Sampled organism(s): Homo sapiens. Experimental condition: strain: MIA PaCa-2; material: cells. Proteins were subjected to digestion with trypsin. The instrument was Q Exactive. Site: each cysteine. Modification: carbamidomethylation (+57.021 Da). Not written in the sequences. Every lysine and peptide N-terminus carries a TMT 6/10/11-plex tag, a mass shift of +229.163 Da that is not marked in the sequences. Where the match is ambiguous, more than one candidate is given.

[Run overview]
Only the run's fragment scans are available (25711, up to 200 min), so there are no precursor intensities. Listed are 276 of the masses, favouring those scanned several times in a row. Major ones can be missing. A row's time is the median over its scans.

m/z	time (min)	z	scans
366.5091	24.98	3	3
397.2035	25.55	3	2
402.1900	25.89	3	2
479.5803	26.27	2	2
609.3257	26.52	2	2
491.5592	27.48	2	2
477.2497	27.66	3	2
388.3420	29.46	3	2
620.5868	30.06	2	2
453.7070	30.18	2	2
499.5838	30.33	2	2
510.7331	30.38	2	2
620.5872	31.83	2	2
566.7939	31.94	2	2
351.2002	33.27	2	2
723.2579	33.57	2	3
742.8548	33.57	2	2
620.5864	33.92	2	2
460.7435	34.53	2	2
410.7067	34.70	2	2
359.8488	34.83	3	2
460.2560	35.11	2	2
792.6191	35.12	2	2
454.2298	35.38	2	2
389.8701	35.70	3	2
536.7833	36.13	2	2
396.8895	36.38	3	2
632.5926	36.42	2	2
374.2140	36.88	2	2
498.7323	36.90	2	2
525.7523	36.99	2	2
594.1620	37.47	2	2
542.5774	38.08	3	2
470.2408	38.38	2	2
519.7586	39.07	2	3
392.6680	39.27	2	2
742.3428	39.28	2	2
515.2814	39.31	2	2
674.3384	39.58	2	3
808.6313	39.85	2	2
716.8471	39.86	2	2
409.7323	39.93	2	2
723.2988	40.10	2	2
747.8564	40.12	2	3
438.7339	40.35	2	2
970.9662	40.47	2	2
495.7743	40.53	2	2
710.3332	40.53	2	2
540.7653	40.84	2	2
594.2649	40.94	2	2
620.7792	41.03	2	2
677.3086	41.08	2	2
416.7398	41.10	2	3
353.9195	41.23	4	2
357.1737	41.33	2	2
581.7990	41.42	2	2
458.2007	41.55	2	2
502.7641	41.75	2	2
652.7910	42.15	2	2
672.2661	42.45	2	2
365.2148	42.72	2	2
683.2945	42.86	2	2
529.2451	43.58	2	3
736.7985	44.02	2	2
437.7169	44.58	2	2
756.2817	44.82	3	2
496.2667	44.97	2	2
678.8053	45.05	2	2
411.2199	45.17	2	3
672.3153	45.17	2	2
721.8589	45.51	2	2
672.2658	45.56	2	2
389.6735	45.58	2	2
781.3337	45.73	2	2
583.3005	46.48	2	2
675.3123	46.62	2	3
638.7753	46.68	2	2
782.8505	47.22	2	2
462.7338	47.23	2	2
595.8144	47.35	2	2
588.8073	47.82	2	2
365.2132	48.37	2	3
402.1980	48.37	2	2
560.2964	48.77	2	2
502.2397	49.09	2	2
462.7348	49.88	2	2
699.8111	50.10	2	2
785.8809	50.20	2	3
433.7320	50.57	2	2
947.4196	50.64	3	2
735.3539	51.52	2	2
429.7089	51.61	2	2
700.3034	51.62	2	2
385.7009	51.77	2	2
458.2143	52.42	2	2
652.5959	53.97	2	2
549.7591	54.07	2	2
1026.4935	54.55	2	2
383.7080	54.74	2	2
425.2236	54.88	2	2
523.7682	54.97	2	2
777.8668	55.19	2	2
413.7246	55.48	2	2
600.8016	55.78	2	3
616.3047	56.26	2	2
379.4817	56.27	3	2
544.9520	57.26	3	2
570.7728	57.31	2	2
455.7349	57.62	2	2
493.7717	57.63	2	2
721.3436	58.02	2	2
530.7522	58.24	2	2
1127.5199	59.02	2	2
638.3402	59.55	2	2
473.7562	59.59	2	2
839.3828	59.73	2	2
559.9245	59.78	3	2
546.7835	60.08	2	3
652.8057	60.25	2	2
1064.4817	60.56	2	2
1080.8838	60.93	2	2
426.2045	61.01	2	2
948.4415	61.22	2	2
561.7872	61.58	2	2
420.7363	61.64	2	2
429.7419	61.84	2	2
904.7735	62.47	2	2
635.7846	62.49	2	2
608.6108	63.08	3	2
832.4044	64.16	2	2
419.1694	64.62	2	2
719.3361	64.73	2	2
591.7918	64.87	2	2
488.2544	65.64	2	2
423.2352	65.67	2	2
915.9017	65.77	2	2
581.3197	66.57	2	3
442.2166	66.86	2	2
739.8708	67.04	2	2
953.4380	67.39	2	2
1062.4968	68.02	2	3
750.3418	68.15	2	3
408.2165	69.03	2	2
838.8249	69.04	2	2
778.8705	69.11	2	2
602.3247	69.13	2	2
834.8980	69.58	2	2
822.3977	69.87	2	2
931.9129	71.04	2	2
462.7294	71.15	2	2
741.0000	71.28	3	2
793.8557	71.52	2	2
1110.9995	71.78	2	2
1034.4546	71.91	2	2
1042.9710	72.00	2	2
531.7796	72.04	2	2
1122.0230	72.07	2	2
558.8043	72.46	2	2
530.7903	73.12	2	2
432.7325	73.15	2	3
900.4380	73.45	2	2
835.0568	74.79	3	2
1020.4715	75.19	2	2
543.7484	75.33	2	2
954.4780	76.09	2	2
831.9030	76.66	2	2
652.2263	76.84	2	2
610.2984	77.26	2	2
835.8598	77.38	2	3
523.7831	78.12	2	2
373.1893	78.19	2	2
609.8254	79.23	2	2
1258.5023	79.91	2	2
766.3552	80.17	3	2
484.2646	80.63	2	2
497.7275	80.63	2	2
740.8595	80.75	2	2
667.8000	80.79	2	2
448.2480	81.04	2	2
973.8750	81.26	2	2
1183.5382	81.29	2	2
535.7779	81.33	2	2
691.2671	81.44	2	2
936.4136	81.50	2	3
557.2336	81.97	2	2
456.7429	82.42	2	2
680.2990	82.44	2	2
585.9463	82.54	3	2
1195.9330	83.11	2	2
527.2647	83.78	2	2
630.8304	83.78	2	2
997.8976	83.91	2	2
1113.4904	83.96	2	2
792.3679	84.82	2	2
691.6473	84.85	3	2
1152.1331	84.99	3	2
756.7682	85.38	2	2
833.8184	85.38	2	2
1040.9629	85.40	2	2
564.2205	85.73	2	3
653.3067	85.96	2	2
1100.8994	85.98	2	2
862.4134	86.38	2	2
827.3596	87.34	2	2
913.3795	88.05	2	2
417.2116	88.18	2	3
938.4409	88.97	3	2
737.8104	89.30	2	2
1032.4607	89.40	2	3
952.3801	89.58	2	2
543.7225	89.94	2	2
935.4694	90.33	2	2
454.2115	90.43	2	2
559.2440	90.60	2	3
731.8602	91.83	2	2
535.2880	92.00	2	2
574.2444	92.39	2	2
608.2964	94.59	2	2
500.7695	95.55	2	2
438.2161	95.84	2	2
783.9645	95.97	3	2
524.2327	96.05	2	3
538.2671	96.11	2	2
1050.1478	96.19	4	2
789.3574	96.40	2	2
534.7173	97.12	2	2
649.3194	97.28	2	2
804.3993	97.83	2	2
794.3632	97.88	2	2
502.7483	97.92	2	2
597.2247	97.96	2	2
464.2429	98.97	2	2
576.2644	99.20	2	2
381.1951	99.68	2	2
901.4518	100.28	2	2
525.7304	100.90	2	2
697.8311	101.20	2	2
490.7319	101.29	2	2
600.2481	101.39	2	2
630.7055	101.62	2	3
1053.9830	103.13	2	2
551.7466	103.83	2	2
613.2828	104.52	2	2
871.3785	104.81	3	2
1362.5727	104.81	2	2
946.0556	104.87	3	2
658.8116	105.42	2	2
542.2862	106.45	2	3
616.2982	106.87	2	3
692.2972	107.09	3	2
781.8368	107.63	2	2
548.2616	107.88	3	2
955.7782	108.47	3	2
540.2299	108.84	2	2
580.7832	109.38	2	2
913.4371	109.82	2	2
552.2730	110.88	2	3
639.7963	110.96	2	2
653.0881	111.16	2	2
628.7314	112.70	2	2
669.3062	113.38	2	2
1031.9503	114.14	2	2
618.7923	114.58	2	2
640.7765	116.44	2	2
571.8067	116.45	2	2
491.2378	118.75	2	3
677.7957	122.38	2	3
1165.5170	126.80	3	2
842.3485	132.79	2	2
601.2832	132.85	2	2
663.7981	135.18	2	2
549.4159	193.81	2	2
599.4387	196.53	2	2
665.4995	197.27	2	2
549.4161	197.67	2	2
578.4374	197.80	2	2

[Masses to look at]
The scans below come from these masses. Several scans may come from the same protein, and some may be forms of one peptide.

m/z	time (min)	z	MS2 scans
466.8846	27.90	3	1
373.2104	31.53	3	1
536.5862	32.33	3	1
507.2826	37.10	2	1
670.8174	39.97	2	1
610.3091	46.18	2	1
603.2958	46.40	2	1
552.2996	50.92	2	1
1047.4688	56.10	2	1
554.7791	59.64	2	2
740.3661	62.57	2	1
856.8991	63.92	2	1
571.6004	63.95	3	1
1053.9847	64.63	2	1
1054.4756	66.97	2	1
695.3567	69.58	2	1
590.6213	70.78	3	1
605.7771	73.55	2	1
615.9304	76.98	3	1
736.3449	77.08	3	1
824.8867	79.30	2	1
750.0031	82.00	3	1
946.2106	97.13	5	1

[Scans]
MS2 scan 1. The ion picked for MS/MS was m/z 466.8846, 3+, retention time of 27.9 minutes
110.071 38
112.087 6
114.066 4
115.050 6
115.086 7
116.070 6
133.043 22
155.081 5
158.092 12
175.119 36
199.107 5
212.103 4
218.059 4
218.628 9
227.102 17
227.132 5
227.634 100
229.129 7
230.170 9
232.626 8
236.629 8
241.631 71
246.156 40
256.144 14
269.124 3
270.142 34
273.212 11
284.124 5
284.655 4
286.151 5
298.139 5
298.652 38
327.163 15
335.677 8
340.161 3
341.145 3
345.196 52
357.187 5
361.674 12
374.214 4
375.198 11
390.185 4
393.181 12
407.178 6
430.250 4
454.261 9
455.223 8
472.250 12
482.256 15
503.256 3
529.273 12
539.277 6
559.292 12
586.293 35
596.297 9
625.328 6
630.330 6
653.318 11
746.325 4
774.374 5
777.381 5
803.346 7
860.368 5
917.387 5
Fragment annotation: immonium H at 110.071 | immonium R-NH3 at 112.087 | GG internal at 115.050 | immonium C(cam) at 133.043 | GP internal at 155.081 | y1-NH3 at 158.092 | y1 at 175.119 | PE-CO internal at 199.107 | GGP internal at 212.103 | GC internal at 218.059 | PE internal at 227.102 | y2-NH3 at 229.129 | whole tag at 230.170 | b2-H2O++ at 232.626 | y4++ at 236.629 | b2++ at 241.631 | y2 at 246.156 | b3++ at 270.142 | GPE internal at 284.124 | PEA internal at 298.139 | b4++ at 298.652 | b5++ at 327.163 | GGPE internal at 341.145 | b1 at 345.196 | y3-H2O at 357.187 | y3 at 375.198 | b6++ at 407.178 | a2 at 454.261 | y4-NH3 at 455.223 | y4 at 472.250 | b2 at 482.256 | y5 at 529.273 | b3 at 539.277 | y6 at 586.293 | b4 at 596.297 | a5 at 625.328 | b5 at 653.318 | y7 at 746.325 | y8 at 803.346 | y9 at 860.368 | y10 at 917.387
Putative IDs:
- DHGGGCGGPEAR	0.99
Source protein: Microtubule cross-linking factor 2 (MTCL2, O94964)

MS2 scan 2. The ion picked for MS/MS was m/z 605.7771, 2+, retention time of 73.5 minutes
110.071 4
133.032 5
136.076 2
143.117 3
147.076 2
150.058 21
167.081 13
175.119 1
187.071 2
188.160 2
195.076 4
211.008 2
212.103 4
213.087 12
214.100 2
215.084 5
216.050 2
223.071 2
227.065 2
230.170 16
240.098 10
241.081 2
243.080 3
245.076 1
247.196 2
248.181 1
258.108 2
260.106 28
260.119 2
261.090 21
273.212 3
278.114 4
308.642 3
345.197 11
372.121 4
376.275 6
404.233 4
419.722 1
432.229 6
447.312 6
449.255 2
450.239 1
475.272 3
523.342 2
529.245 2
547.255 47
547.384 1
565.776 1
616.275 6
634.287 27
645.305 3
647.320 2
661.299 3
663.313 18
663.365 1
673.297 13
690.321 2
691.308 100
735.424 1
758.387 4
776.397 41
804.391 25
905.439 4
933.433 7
Fragment annotation: y1 at 150.058 | whole tag at 230.170 | EQ-H2O internal at 240.098 | EQ internal at 258.108 | y2-H2O at 260.106 | y2-NH3 at 261.090 | y2 at 278.114 | b1 at 345.197 | a2 at 404.233 | b2 at 432.229 | b3-H2O at 529.245 | b3 at 547.255 | b4-H2O at 616.275 | b4 at 634.287 | a5 at 663.313 | b5-H2O at 673.297 | b5 at 691.308 | a6 at 776.397 | b6 at 804.391 | a7 at 905.439 | b7 at 933.433
Putative IDs:
- DSDSGLEQM	0.99
Source protein: Myeloid leukemia factor 2 (MLF2, Q15773)

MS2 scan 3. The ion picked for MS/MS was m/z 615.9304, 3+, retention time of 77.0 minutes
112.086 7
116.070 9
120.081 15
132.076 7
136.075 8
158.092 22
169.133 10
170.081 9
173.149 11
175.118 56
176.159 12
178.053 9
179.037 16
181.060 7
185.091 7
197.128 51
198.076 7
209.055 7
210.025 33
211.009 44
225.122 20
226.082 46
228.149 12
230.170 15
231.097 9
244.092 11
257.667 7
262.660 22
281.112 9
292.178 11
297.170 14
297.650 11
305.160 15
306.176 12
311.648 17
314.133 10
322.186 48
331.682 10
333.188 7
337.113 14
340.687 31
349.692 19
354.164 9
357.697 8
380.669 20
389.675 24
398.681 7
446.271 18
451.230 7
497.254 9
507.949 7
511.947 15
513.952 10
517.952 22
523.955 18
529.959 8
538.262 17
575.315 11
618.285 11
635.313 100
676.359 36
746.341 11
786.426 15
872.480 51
Fragment annotation: immonium R-NH3 at 112.086 | y1-NH3 at 158.092 | y1 at 175.118 | b2-H3PO4++ at 228.149 | whole tag at 230.170 | b3-H3PO4++ at 311.648 | y3 at 333.188 | y4 at 446.271 | y5 at 575.315 | y6 at 676.359 | y8 at 872.480
Putative IDs:
- S[Phospho]RS[Phospho]SS[Phospho]PVTELASR	0.75
- S[Phospho]RS[Phospho]S[Phospho]SPVTELASR	0.15
- S[Phospho]RSS[Phospho]S[Phospho]PVTELASR	0.10
Source protein: Serine/arginine repetitive matrix protein 2 (SRRM2, Q9UQ35)

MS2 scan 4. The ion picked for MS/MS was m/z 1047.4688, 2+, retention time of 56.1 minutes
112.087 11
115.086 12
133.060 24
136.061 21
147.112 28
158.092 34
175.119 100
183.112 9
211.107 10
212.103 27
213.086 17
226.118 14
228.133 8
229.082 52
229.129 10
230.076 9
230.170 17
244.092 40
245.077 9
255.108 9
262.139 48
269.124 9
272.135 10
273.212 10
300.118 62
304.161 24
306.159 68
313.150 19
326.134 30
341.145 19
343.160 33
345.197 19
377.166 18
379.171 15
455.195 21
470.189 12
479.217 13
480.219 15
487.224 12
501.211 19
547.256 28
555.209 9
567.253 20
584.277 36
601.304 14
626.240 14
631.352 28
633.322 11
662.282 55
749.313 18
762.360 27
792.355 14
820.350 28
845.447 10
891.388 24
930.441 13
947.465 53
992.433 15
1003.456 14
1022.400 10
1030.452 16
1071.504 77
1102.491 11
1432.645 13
Fragment annotation: immonium R-NH3 at 112.087 | y1-NH3 at 158.092 | y1 at 175.119 | whole tag at 230.170 | y2 at 304.161 | PQD internal at 341.145 | b1 at 345.197 | PQDE internal at 470.189 | b3 at 547.256 | y5 at 633.322 | b4 at 662.282 | b5 at 749.313 | y6 at 762.360 | a6 at 792.355 | b6 at 820.350 | b7 at 891.388 | b8 at 992.433 | y9 at 1102.491 | y13 at 1432.645
Putative IDs:
- DSDDSAATPQDETVEER	0.99
Source protein: Triple functional domain protein (TRIO, O75962)

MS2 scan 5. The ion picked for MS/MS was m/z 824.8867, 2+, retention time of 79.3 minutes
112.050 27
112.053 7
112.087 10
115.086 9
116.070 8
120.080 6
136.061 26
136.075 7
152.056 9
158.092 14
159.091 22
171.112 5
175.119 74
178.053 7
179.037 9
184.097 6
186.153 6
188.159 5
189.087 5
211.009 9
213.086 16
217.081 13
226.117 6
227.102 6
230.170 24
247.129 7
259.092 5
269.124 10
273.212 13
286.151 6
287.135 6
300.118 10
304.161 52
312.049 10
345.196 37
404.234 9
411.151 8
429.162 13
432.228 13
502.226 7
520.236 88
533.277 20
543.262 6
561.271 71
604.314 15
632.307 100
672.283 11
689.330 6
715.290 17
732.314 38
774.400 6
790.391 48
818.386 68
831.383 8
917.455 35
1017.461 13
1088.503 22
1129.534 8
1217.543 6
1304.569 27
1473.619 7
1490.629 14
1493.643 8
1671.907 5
Fragment annotation: immonium R-NH3 at 112.087 | y1-NH3 at 158.092 | immonium W at 159.091 | y1 at 175.119 | SE-CO internal at 189.087 | PD internal at 213.086 | SE internal at 217.081 | whole tag at 230.170 | EE internal at 259.092 | y2-H2O at 286.151 | y2-NH3 at 287.135 | PDS internal at 300.118 | y2 at 304.161 | b1 at 345.196 | a2 at 404.234 | PDSE internal at 429.162 | b2 at 432.228 | y4-H2O at 502.226 | y4 at 520.236 | a3 at 533.277 | b3-H2O at 543.262 | b3 at 561.271 | a4 at 604.314 | b4 at 632.307 | y6-NH3 at 715.290 | y6 at 732.314 | a5 at 790.391 | b5 at 818.386 | y7 at 831.383 | b6 at 917.455 | y8 at 1017.461 | y9 at 1088.503 | b8 at 1129.534 | y10 at 1217.543 | y11 at 1304.569
Putative IDs:
- DSEAWVPDSEER	0.99
Source protein: Coiled-coil domain-containing protein 97 (CCDC97, Q96F63)

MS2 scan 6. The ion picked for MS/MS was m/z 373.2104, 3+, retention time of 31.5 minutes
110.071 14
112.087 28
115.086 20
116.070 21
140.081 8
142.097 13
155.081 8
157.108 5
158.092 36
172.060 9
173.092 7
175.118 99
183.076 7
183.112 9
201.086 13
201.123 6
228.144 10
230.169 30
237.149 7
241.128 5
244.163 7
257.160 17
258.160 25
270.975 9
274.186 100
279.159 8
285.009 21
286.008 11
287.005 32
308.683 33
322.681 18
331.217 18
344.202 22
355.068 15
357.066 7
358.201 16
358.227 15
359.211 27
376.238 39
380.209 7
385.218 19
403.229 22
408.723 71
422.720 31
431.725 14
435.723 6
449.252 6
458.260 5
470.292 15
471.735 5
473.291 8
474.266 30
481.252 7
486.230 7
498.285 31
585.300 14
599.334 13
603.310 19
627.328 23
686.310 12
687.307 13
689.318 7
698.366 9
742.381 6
Fragment annotation: immonium R-NH3 at 112.087 | y1-H2O at 157.108 | y1-NH3 at 158.092 | EA-CO internal at 173.092 | y1 at 175.118 | EA-H2O internal at 183.076 | EA internal at 201.086 | whole tag at 230.169 | y2-NH3 at 257.160 | b2++ at 258.160 | y2 at 274.186 | b3++ at 322.681 | a1 at 331.217 | b4++ at 358.201 | b1 at 359.211 | y6++ at 380.209 | y3-H2O at 385.218 | y3 at 403.229 | b5++ at 422.720 | y4 at 474.266 | REAE internal at 486.230 | b2-NH3 at 498.285 | y5-H2O at 585.300 | y5 at 603.310 | b3-NH3 at 627.328 | b4-NH3 at 698.366 | y6-NH3 at 742.381
Putative IDs:
- EREAEVR	0.99
Source protein: Thyroid receptor-interacting protein 11 (TRIP11, Q15643)

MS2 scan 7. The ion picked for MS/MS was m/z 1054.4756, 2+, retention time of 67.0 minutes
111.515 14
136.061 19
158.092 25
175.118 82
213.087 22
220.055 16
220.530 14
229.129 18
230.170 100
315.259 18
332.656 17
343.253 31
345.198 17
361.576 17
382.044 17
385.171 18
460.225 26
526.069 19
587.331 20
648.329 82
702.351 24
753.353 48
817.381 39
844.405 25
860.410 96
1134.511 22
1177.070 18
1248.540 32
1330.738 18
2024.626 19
Fragment annotation: y1-NH3 at 158.092 | y1 at 175.118 | DP internal at 213.087 | y2-NH3 at 229.129 | whole tag at 230.170 | a1 at 315.259 | b1 at 343.253 | y6 at 648.329 | b4 at 702.351 | b5 at 817.381 | y8 at 860.410 | b10 at 1248.540
Putative IDs:
- LEDN[Deamidated]DSAASDPDAETTAR	0.90
Source protein: Centrosomal protein of 41 kDa (CEP41, Q9BYV8)

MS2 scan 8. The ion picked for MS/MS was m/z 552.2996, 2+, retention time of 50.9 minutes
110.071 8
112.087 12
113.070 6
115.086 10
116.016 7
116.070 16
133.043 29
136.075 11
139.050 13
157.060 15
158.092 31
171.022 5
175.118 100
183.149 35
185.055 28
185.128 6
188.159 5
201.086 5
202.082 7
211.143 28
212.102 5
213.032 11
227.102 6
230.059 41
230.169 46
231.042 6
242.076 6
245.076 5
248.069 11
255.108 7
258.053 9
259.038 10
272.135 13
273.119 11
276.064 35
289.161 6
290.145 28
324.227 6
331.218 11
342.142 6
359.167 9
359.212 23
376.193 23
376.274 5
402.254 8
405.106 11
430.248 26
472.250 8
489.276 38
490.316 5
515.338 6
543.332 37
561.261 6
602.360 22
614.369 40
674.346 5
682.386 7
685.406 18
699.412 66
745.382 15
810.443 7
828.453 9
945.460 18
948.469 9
Fragment annotation: immonium R-NH3 at 112.087 | y1-NH3 at 158.092 | y1 at 175.118 | whole tag at 230.169 | y2-H2O at 272.135 | y2-NH3 at 273.119 | y2 at 290.145 | a1 at 331.218 | b1 at 359.212 | a2 at 402.254 | b2 at 430.248 | a3 at 515.338 | b3 at 543.332 | y5 at 561.261 | b4 at 614.369 | y6 at 674.346 | b5 at 685.406 | y7 at 745.382
Putative IDs:
- EALAAEDR	0.99
Source protein: Thyroid receptor-interacting protein 11 (TRIP11, Q15643)

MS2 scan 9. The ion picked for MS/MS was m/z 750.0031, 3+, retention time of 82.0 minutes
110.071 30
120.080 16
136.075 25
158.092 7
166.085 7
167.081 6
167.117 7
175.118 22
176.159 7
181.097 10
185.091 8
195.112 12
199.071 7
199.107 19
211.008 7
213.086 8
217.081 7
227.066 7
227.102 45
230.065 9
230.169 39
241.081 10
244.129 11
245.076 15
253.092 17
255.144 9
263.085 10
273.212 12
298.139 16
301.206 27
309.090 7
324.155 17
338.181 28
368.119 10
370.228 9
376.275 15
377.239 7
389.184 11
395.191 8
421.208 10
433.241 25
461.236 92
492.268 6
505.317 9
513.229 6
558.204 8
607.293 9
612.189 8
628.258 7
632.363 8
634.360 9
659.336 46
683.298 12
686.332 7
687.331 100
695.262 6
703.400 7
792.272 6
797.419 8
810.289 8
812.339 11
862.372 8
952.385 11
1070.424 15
Fragment annotation: immonium H at 110.071 | whole tag at 230.169 | a1 at 273.212 | PEA internal at 298.139 | b1 at 301.206 | PEP internal at 324.155 | DDH internal at 368.119 | PPEA internal at 395.191 | PEPP internal at 421.208 | a2 at 433.241 | b2 at 461.236 | y4 at 513.229 | PTEDD internal at 558.204 | y5 at 628.258 | a4 at 659.336 | b4 at 687.331 | PTEDDH internal at 695.262 | y9 at 1070.424
Putative IDs:
- ACPEPPPEAPTEDDHDEL	0.80
Source protein: Glucosidase 2 subunit beta (PRKCSH, P14314), if the peptide is right

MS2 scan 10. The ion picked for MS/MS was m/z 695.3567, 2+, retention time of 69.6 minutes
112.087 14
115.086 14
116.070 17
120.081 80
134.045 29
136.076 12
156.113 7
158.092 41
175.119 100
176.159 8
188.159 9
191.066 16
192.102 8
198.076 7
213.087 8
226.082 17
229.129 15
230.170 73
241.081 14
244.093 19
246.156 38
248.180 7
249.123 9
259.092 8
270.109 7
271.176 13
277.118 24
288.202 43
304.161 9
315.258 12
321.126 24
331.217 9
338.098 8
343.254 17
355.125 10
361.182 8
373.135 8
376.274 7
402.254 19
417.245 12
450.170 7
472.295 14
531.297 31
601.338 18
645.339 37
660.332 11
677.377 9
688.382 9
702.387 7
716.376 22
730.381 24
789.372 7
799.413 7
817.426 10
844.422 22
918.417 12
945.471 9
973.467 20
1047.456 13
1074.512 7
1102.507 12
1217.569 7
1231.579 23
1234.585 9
Fragment annotation: immonium R-NH3 at 112.087 | y1-NH3 at 158.092 | y1 at 175.119 | whole tag at 230.170 | y2-NH3 at 271.176 | y2 at 288.202 | a1 at 315.258 | b1 at 343.254 | EEN-H2O internal at 355.125 | EEN internal at 373.135 | y3 at 417.245 | b2 at 472.295 | b3 at 601.338 | y5 at 660.332 | a4 at 702.387 | b4 at 730.381 | y6 at 789.372 | b5 at 844.422 | y7 at 918.417 | a6 at 945.471 | b6 at 973.467 | y8 at 1047.456 | a7 at 1074.512 | b7 at 1102.507
Putative IDs:
- LEEENEELR	0.99
Source protein: Microtubule cross-linking factor 2 (MTCL2, O94964)

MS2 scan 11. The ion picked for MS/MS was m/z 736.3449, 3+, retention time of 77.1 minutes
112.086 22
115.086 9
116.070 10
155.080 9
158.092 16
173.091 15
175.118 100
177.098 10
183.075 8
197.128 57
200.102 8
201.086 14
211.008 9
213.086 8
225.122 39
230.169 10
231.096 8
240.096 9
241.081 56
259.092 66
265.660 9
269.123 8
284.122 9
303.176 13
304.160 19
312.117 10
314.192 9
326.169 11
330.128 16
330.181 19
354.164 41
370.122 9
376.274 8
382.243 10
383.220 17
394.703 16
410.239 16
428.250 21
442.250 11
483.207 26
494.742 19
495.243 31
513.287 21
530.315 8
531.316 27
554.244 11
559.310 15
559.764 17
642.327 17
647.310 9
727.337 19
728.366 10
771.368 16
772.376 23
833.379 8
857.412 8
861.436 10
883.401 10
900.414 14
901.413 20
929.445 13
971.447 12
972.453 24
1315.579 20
Fragment annotation: -
Putative IDs: no peptide assigned

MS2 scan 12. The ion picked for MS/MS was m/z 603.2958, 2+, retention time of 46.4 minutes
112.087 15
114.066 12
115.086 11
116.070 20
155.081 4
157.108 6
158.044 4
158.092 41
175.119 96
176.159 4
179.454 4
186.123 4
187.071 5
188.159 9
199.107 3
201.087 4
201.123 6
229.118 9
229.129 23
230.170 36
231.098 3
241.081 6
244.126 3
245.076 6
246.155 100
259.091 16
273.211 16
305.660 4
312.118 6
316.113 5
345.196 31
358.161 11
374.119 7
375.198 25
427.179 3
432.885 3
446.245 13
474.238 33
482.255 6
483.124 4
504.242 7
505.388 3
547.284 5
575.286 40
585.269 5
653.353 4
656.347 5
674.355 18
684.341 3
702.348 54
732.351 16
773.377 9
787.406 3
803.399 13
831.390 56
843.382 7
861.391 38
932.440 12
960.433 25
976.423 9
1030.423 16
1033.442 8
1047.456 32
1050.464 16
Fragment annotation: immonium R-NH3 at 112.087 | y1-H2O at 157.108 | y1-NH3 at 158.092 | y1 at 175.119 | EA internal at 201.087 | EV-CO internal at 201.123 | EV internal at 229.118 | y2-NH3 at 229.129 | whole tag at 230.170 | EE-CO internal at 231.098 | EE-H2O internal at 241.081 | y2 at 246.155 | EE internal at 259.091 | b1 at 345.196 | EEV internal at 358.161 | y3 at 375.198 | a2 at 446.245 | b2 at 474.238 | y4 at 504.242 | a3 at 575.286 | b3-H2O at 585.269 | a4 at 674.355 | b4-H2O at 684.341 | b4 at 702.348 | y6 at 732.351 | a5 at 803.399 | b5 at 831.390 | y7-H2O at 843.382 | y7 at 861.391 | a6 at 932.440 | b6 at 960.433
Putative IDs:
- DEEVEEAR	0.99
Source protein: Unconventional myosin-XVIIIa (MYO18A, Q92614)

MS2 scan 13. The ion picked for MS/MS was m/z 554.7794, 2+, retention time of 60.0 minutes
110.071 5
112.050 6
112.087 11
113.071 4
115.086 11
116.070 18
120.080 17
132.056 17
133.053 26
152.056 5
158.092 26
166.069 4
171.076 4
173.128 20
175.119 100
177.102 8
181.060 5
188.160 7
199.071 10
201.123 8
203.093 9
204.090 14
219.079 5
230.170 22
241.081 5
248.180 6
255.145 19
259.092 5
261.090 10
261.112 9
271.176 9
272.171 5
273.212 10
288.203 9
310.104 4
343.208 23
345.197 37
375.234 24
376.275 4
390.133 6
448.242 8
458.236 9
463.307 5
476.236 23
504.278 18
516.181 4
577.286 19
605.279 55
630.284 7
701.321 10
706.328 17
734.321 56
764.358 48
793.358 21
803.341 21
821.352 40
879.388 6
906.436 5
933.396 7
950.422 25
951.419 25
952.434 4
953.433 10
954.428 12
Fragment annotation: immonium R-NH3 at 112.087 | y1-NH3 at 158.092 | SI-CO internal at 173.128 | y1 at 175.119 | SI internal at 201.123 | whole tag at 230.170 | EE-H2O internal at 241.081 | EE internal at 259.092 | ME internal at 261.090 | y2-NH3 at 271.176 | y2 at 288.203 | b1 at 345.197 | y3 at 375.234 | MEE internal at 390.133 | a2 at 448.242 | b2 at 476.236 | y4 at 504.278 | a3 at 577.286 | b3 at 605.279 | a4 at 706.328 | b4 at 734.321 | y6 at 764.358 | a5 at 793.358 | b5-H2O at 803.341 | b5 at 821.352
Putative IDs:
- DMEESIR	0.99
Source protein: Glucosidase 2 subunit beta (PRKCSH, P14314)

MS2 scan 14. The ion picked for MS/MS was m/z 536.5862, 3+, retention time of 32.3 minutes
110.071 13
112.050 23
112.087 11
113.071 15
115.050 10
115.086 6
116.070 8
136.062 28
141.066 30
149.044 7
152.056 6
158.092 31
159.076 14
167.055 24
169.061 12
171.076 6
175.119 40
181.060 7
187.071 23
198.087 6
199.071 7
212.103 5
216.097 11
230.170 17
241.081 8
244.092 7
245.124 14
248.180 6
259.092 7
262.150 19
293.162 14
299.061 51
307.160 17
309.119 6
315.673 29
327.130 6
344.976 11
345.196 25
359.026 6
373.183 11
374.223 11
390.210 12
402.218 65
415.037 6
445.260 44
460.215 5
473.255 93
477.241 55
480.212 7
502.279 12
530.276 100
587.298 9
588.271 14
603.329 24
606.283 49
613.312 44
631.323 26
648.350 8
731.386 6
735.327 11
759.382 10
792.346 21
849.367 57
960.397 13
Fragment annotation: immonium R-NH3 at 112.087 | GG internal at 115.050 | GT-H2O internal at 141.066 | y1-NH3 at 158.092 | GT internal at 159.076 | GE-H2O internal at 169.061 | y1 at 175.119 | GE internal at 187.071 | SQ-H2O internal at 198.087 | SQ internal at 216.097 | whole tag at 230.170 | EE-H2O internal at 241.081 | GGE internal at 244.092 | y2-NH3 at 245.124 | EE internal at 259.092 | y2 at 262.150 | b1 at 345.196 | y3-NH3 at 373.183 | a2 at 374.223 | y3 at 390.210 | b2 at 402.218 | a3 at 445.260 | y4-NH3 at 460.215 | b3 at 473.255 | y4 at 477.241 | y9-H2O++ at 480.212 | a4 at 502.279 | b4 at 530.276 | y5-H2O at 588.271 | a5 at 603.329 | y5 at 606.283 | b5-H2O at 613.312 | b5 at 631.323 | a6 at 731.386 | y6 at 735.327 | b6 at 759.382 | y7 at 792.346 | y8 at 849.367 | y9-NH3 at 960.397
Putative IDs:
- DGAGTQGGEESQSR	0.99
Source protein: E3 ubiquitin-protein ligase TRIM56 (TRIM56, Q9BRZ2)

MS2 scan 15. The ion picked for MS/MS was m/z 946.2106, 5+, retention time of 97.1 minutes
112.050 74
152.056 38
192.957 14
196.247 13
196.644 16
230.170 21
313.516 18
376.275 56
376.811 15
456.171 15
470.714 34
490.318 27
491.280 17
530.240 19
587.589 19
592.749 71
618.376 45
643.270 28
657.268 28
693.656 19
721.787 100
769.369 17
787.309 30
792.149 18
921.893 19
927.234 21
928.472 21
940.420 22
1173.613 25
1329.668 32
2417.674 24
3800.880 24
Fragment annotation: whole tag at 230.170 | y1 at 376.275 | b6++ at 470.714 | y2 at 490.318 | b8++ at 592.749 | y3 at 618.376 | b9++ at 657.268 | b10++ at 721.787 | b11++ at 787.309 | b6 at 940.420 | y8 at 1173.613
Putative IDs:
- DLHDDDEDEEMLETADGESMNTEESNQGSTPSDQQQNK	0.60
Source protein: Protein phosphatase inhibitor 2 family member B (PPP1R2B, Q6NXS1) (or a close relative), if the peptide is right

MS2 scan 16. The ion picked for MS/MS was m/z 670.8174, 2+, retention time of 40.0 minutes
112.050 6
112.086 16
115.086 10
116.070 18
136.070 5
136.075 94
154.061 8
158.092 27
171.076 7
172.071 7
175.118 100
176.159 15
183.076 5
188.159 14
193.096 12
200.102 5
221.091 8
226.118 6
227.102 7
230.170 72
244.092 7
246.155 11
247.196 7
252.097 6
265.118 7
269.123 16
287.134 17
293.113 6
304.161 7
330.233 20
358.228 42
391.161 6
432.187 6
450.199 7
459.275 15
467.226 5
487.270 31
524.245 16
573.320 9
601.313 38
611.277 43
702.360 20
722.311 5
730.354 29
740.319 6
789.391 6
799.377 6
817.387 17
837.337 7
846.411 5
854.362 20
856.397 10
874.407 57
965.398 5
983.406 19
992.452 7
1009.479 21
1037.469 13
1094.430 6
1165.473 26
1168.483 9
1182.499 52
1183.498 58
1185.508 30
Fragment annotation: immonium R-NH3 at 112.086 | immonium Y at 136.075 | y1-NH3 at 158.092 | y1 at 175.118 | GY-CO internal at 193.096 | GY internal at 221.091 | whole tag at 230.170 | EN internal at 244.092 | YE-CO internal at 265.118 | y2-NH3 at 287.134 | YE internal at 293.113 | y2 at 304.161 | a1 at 330.233 | b1 at 358.228 | y3-NH3 at 450.199 | a2 at 459.275 | y3 at 467.226 | b2 at 487.270 | y4 at 524.245 | a3 at 573.320 | b3 at 601.313 | y5 at 611.277 | a4 at 702.360 | y6-H2O at 722.311 | b4 at 730.354 | y6 at 740.319 | a5 at 789.391 | b5-H2O at 799.377 | b5 at 817.387 | y7-NH3 at 837.337 | a6 at 846.411 | y7 at 854.362 | b6-H2O at 856.397 | b6 at 874.407 | y8-H2O at 965.398 | y8 at 983.406 | a7 at 1009.479 | b7 at 1037.469
Putative IDs:
- QENESGYER	0.99
Source protein: Heterogeneous nuclear ribonucleoprotein U-like protein 1 (HNRNPUL1, Q9BUJ2)

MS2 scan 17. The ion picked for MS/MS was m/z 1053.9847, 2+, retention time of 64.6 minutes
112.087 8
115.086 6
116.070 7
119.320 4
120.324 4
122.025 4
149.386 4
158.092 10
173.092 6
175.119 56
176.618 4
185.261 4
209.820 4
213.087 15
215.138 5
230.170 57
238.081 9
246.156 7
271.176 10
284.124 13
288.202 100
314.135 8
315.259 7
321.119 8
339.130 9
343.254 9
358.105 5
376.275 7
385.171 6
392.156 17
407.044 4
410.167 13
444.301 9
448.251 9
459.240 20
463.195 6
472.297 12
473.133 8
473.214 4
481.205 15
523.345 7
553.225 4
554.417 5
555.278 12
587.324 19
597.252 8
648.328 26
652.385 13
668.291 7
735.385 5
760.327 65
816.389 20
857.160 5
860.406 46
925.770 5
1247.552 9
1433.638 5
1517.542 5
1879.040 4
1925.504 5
Relative to scan 7, this peptide measures about 0.98 Da lighter. The peaks in common include that scan's b1, y1, y6 and y8. Moved by the same mass: scan 7's b5 to 816.389, b10 to 1247.552.
Fragment annotation: immonium R-NH3 at 112.087 | y1-NH3 at 158.092 | y1 at 175.119 | whole tag at 230.170 | y2 at 246.156 | PDA internal at 284.124 | a1 at 315.259 | b1 at 343.254 | a2 at 444.301 | y4 at 448.251 | b2 at 472.297 | b3 at 587.324 | y6 at 648.328 | b5 at 816.389 | y8 at 860.406 | b10 at 1247.552
Putative IDs:
- LEDNDSAASDPDAETTAR	0.99
Source protein: Centrosomal protein of 41 kDa (CEP41, Q9BYV8)

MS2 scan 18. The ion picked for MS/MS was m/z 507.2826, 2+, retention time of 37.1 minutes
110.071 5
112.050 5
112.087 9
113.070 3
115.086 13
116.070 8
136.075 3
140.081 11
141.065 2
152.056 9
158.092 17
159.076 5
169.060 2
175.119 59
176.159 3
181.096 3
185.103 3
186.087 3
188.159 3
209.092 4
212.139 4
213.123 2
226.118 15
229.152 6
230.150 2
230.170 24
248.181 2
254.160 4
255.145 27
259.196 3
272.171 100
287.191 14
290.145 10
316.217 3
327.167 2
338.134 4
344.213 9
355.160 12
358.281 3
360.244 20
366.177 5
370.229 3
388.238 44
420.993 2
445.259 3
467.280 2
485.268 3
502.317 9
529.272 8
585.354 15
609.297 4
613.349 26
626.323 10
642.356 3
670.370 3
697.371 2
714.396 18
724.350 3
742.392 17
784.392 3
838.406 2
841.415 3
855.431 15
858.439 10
Fragment annotation: immonium R-NH3 at 112.087 | y1-NH3 at 158.092 | y1 at 175.119 | PQ internal at 226.118 | whole tag at 230.170 | y2-H2O at 254.160 | y2-NH3 at 255.145 | a1 at 259.196 | y2 at 272.171 | b1 at 287.191 | TPQ internal at 327.167 | PQE internal at 355.160 | a2 at 360.244 | b2-H2O at 370.229 | b2 at 388.238 | b3-H2O at 467.280 | y4 at 529.272 | a4 at 585.354 | y5-NH3 at 609.297 | b4 at 613.349 | y5 at 626.323 | a5 at 714.396 | b5 at 742.392
Putative IDs:
- GTPQEPR	0.99
Source protein: Glutaredoxin-3 (GLRX3, O76003)

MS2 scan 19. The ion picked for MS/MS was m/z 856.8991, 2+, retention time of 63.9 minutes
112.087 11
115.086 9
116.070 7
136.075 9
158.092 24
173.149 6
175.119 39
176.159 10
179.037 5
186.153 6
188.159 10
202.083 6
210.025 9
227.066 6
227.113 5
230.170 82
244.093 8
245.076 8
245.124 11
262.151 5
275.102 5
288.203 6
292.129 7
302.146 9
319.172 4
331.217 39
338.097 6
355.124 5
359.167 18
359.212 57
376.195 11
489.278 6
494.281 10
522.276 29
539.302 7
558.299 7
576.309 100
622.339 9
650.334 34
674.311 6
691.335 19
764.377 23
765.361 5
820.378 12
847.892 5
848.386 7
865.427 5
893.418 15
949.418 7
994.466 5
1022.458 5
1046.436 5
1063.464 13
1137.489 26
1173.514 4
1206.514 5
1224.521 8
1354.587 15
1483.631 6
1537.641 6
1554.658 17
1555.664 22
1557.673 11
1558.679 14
Fragment annotation: immonium R-NH3 at 112.087 | immonium Y at 136.075 | y1-NH3 at 158.092 | y1 at 175.119 | GGS internal at 202.083 | ED-H2O internal at 227.066 | whole tag at 230.170 | NE internal at 244.093 | ED internal at 245.076 | y2-NH3 at 245.124 | y2 at 262.151 | YQ internal at 292.129 | y3-NH3 at 302.146 | y3 at 319.172 | a1 at 331.217 | y4-NH3 at 359.167 | b1 at 359.212 | y4 at 376.195 | y5 at 489.278 | a2 at 494.281 | b2 at 522.276 | y6-H2O at 558.299 | y6 at 576.309 | a3 at 622.339 | b3 at 650.334 | y7-NH3 at 674.311 | y7 at 691.335 | b4 at 764.377 | y8 at 820.378 | precursor-H2O++ at 847.892 | precursor-NH3++ at 848.386 | a5 at 865.427 | b5 at 893.418 | y9 at 949.418 | a6 at 994.466 | b6 at 1022.458 | y10-NH3 at 1046.436 | y10 at 1063.464 | b7 at 1137.489 | y11-H2O at 1173.514 | b8-H2O at 1206.514 | b8 at 1224.521 | y12 at 1354.587
Putative IDs:
- EYQNEEDSLGGSR	0.99
Source protein: 2-methoxy-6-polyprenyl-1,4-benzoquinol methylase, mitochondrial (COQ5, Q5HYK3)

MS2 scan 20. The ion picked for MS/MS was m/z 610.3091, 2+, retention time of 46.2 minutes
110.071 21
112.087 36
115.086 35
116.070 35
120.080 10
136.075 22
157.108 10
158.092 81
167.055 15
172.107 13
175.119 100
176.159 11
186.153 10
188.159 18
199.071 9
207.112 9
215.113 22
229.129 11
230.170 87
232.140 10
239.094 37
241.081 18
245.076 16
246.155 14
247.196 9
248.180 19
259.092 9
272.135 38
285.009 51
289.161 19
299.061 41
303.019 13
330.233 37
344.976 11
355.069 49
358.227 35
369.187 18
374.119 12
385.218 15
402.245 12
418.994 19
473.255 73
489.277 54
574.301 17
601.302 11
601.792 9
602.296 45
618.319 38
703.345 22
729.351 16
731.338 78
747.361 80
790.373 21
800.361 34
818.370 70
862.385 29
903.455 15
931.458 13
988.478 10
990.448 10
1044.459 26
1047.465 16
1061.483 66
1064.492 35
Fragment annotation: immonium R-NH3 at 112.087 | y1-H2O at 157.108 | y1-NH3 at 158.092 | y1 at 175.119 | y2-NH3 at 215.113 | whole tag at 230.170 | y2 at 232.140 | EE-H2O internal at 241.081 | DE internal at 245.076 | EE internal at 259.092 | y3-NH3 at 272.135 | y3 at 289.161 | a1 at 330.233 | b1 at 358.227 | DEE internal at 374.119 | y4-NH3 at 385.218 | y4 at 402.245 | b2 at 473.255 | y5 at 489.277 | a3 at 574.301 | precursor-H2O++ at 601.302 | precursor-NH3++ at 601.792 | b3 at 602.296 | y6 at 618.319 | a4 at 703.345 | y7-H2O at 729.351 | b4 at 731.338 | y7 at 747.361 | a5 at 790.373 | b5-H2O at 800.361 | b5 at 818.370 | y8 at 862.385 | a6 at 903.455 | b6 at 931.458 | b7 at 988.478
Putative IDs:
- QDEESLGGR	0.99
Source protein: Integrator complex subunit 2 (INTS2, Q9H0H0)

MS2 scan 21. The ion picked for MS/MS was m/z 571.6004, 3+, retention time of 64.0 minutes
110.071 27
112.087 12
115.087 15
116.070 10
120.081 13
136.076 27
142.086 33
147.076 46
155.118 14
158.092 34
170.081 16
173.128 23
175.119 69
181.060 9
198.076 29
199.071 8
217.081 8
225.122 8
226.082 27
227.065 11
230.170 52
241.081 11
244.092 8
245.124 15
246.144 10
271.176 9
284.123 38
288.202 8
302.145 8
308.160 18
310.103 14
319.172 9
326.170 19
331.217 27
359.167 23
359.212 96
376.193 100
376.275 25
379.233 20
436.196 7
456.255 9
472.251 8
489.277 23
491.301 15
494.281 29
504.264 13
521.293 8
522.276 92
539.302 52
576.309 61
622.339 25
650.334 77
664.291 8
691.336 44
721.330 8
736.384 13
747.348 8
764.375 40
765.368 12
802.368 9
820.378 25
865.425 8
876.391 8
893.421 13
The same neutral mass as scan 19, at another charge and at about the same time. The peaks in common include that scan's b5, y1, y3, y4, y5, y6, y7 and y8.
Fragment annotation: immonium R-NH3 at 112.087 | immonium Y at 136.076 | y1-NH3 at 158.092 | y1 at 175.119 | NE-H2O internal at 226.082 | whole tag at 230.170 | NE internal at 244.092 | y2-NH3 at 245.124 | y3-NH3 at 302.145 | y3 at 319.172 | a1 at 331.217 | y4-NH3 at 359.167 | b1 at 359.212 | y4 at 376.193 | y5-NH3 at 472.251 | y5 at 489.277 | a2 at 494.281 | b2-H2O at 504.264 | b2 at 522.276 | y6 at 576.309 | a3 at 622.339 | b3 at 650.334 | y7 at 691.336 | a4 at 736.384 | b4-NH3 at 747.348 | b4 at 764.375 | y8-H2O at 802.368 | y8 at 820.378 | a5 at 865.425 | b5-NH3 at 876.391 | b5 at 893.421
Putative IDs:
- EYQNEEDSLGGSR	0.99
Source protein: 2-methoxy-6-polyprenyl-1,4-benzoquinol methylase, mitochondrial (COQ5, Q5HYK3)

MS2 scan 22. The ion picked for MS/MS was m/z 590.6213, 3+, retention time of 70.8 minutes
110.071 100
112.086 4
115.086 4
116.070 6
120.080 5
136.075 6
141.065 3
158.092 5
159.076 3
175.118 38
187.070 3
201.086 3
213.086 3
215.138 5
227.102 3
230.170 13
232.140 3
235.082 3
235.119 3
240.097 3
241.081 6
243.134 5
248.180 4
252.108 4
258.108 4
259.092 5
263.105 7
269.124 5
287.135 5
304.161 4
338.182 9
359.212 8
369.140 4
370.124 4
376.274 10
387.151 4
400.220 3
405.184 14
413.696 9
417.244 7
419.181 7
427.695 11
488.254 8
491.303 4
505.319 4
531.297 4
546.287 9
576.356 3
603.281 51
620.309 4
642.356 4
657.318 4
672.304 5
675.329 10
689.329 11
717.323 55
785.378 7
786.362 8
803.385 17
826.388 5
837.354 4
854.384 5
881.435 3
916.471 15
Fragment annotation: immonium H at 110.071 | immonium R-NH3 at 112.086 | y1-NH3 at 158.092 | y1 at 175.118 | EL-CO internal at 215.138 | whole tag at 230.170 | QE-H2O internal at 240.097 | EE-H2O internal at 241.081 | EL internal at 243.134 | NH internal at 252.108 | QE internal at 258.108 | EE internal at 259.092 | y2-NH3 at 287.135 | y2 at 304.161 | b1 at 359.212 | QEE-H2O internal at 369.140 | QEE internal at 387.151 | y3-NH3 at 400.220 | y3 at 417.244 | b5-NH3++ at 419.181 | b5++ at 427.695 | b2 at 488.254 | y4 at 546.287 | b3 at 603.281 | y5-H2O at 657.318 | y5 at 675.329 | a4 at 689.329 | b4 at 717.323 | y6-H2O at 785.378 | y6-NH3 at 786.362 | y6 at 803.385 | a5 at 826.388 | b5-NH3 at 837.354 | b5 at 854.384 | y7 at 916.471
Putative IDs:
- EEN[Deamidated]NHLQEELER	0.98
Source protein: Thyroid receptor-interacting protein 11 (TRIP11, Q15643)

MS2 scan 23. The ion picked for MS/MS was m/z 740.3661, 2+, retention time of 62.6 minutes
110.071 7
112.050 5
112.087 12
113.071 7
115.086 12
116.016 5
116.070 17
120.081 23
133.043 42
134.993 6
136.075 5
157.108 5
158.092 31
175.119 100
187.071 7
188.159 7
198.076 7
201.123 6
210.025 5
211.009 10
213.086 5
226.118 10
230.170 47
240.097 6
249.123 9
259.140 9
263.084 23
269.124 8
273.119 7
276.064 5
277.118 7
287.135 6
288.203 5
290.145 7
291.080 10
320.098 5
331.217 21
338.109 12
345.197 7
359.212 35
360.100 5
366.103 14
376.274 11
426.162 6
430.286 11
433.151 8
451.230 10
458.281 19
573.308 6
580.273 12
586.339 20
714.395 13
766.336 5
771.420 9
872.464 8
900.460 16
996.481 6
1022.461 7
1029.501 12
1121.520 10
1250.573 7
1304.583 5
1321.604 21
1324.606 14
Fragment annotation: immonium R-NH3 at 112.087 | immonium F at 120.081 | y1-H2O at 157.108 | y1-NH3 at 158.092 | y1 at 175.119 | GE internal at 187.071 | whole tag at 230.170 | EF-CO internal at 249.123 | EF internal at 277.118 | y2-NH3 at 287.135 | a1 at 331.217 | b1 at 359.212 | a2 at 430.286 | y3 at 451.230 | b2 at 458.281 | y4 at 580.273 | b3 at 586.339 | b4 at 714.395 | y6 at 766.336 | b5 at 771.420 | a6 at 872.464 | b6 at 900.460 | y8 at 1022.461 | b7 at 1029.501 | y9 at 1121.520
Putative IDs:
- EVQQGEEFER	0.99
Source protein: Adenylate kinase isoenzyme 1 (AK1, P00568)

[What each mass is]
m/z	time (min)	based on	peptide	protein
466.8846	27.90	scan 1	DHGGGCGGPEAR	MTCL2
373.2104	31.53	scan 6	EREAEVR	TRIP11
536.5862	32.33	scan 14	DGAGTQGGEESQSR	TRIM56
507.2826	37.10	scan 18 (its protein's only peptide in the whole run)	GTPQEPR	GLRX3 (rests on one peptide)
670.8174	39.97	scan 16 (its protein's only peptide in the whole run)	QENESGYER	HNRNPUL1 (rests on one peptide)
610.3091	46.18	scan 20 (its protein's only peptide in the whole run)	QDEESLGGR	INTS2 (rests on one peptide)
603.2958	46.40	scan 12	DEEVEEAR	MYO18A
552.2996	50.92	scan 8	EALAAEDR	TRIP11
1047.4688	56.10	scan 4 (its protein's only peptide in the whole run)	DSDDSAATPQDETVEER	TRIO (rests on one peptide)
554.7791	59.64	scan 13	DMEESIR	PRKCSH
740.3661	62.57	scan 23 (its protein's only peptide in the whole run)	EVQQGEEFER	AK1 (rests on one peptide)
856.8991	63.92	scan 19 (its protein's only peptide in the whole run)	EYQNEEDSLGGSR	COQ5 (rests on one peptide)
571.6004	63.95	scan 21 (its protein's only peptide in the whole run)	EYQNEEDSLGGSR	COQ5 (rests on one peptide)
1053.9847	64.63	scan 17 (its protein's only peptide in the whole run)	LEDNDSAASDPDAETTAR	CEP41 (rests on one peptide)
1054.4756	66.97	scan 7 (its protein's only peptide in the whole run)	LEDN[Deamidated]DSAASDPDAETTAR	CEP41 (rests on one peptide)
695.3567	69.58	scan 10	LEEENEELR	MTCL2
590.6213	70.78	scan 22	EEN[Deamidated]NHLQEELER	TRIP11
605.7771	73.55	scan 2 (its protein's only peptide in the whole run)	DSDSGLEQM	MLF2 (rests on one peptide)
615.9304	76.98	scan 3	S[Phospho]RS[Phospho]SS[Phospho]PVTELASR (site uncertain)	SRRM2
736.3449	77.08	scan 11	unknown	-
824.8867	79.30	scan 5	DSEAWVPDSEER	CCDC97
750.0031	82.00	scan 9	ACPEPPPEAPTEDDHDEL (uncertain)	PRKCSH, if the peptide is right
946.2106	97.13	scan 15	DLHDDDEDEEMLETADGESMNTEESNQGSTPSDQQQNK (uncertain)	PPP1R2B (or a close relative), if the peptide is right

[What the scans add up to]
- Scans 1 and 10: 2 peptides of Microtubule cross-linking factor 2 (MTCL2, O94964). These scans cover residues 327-335 and 483-494 of its 1661 residues.
- Scans 6, 8 and 22: 3 peptides of Thyroid receptor-interacting protein 11 (TRIP11, Q15643). These scans cover residues 646-652, 860-871 and 1598-1605 of its 1979 residues.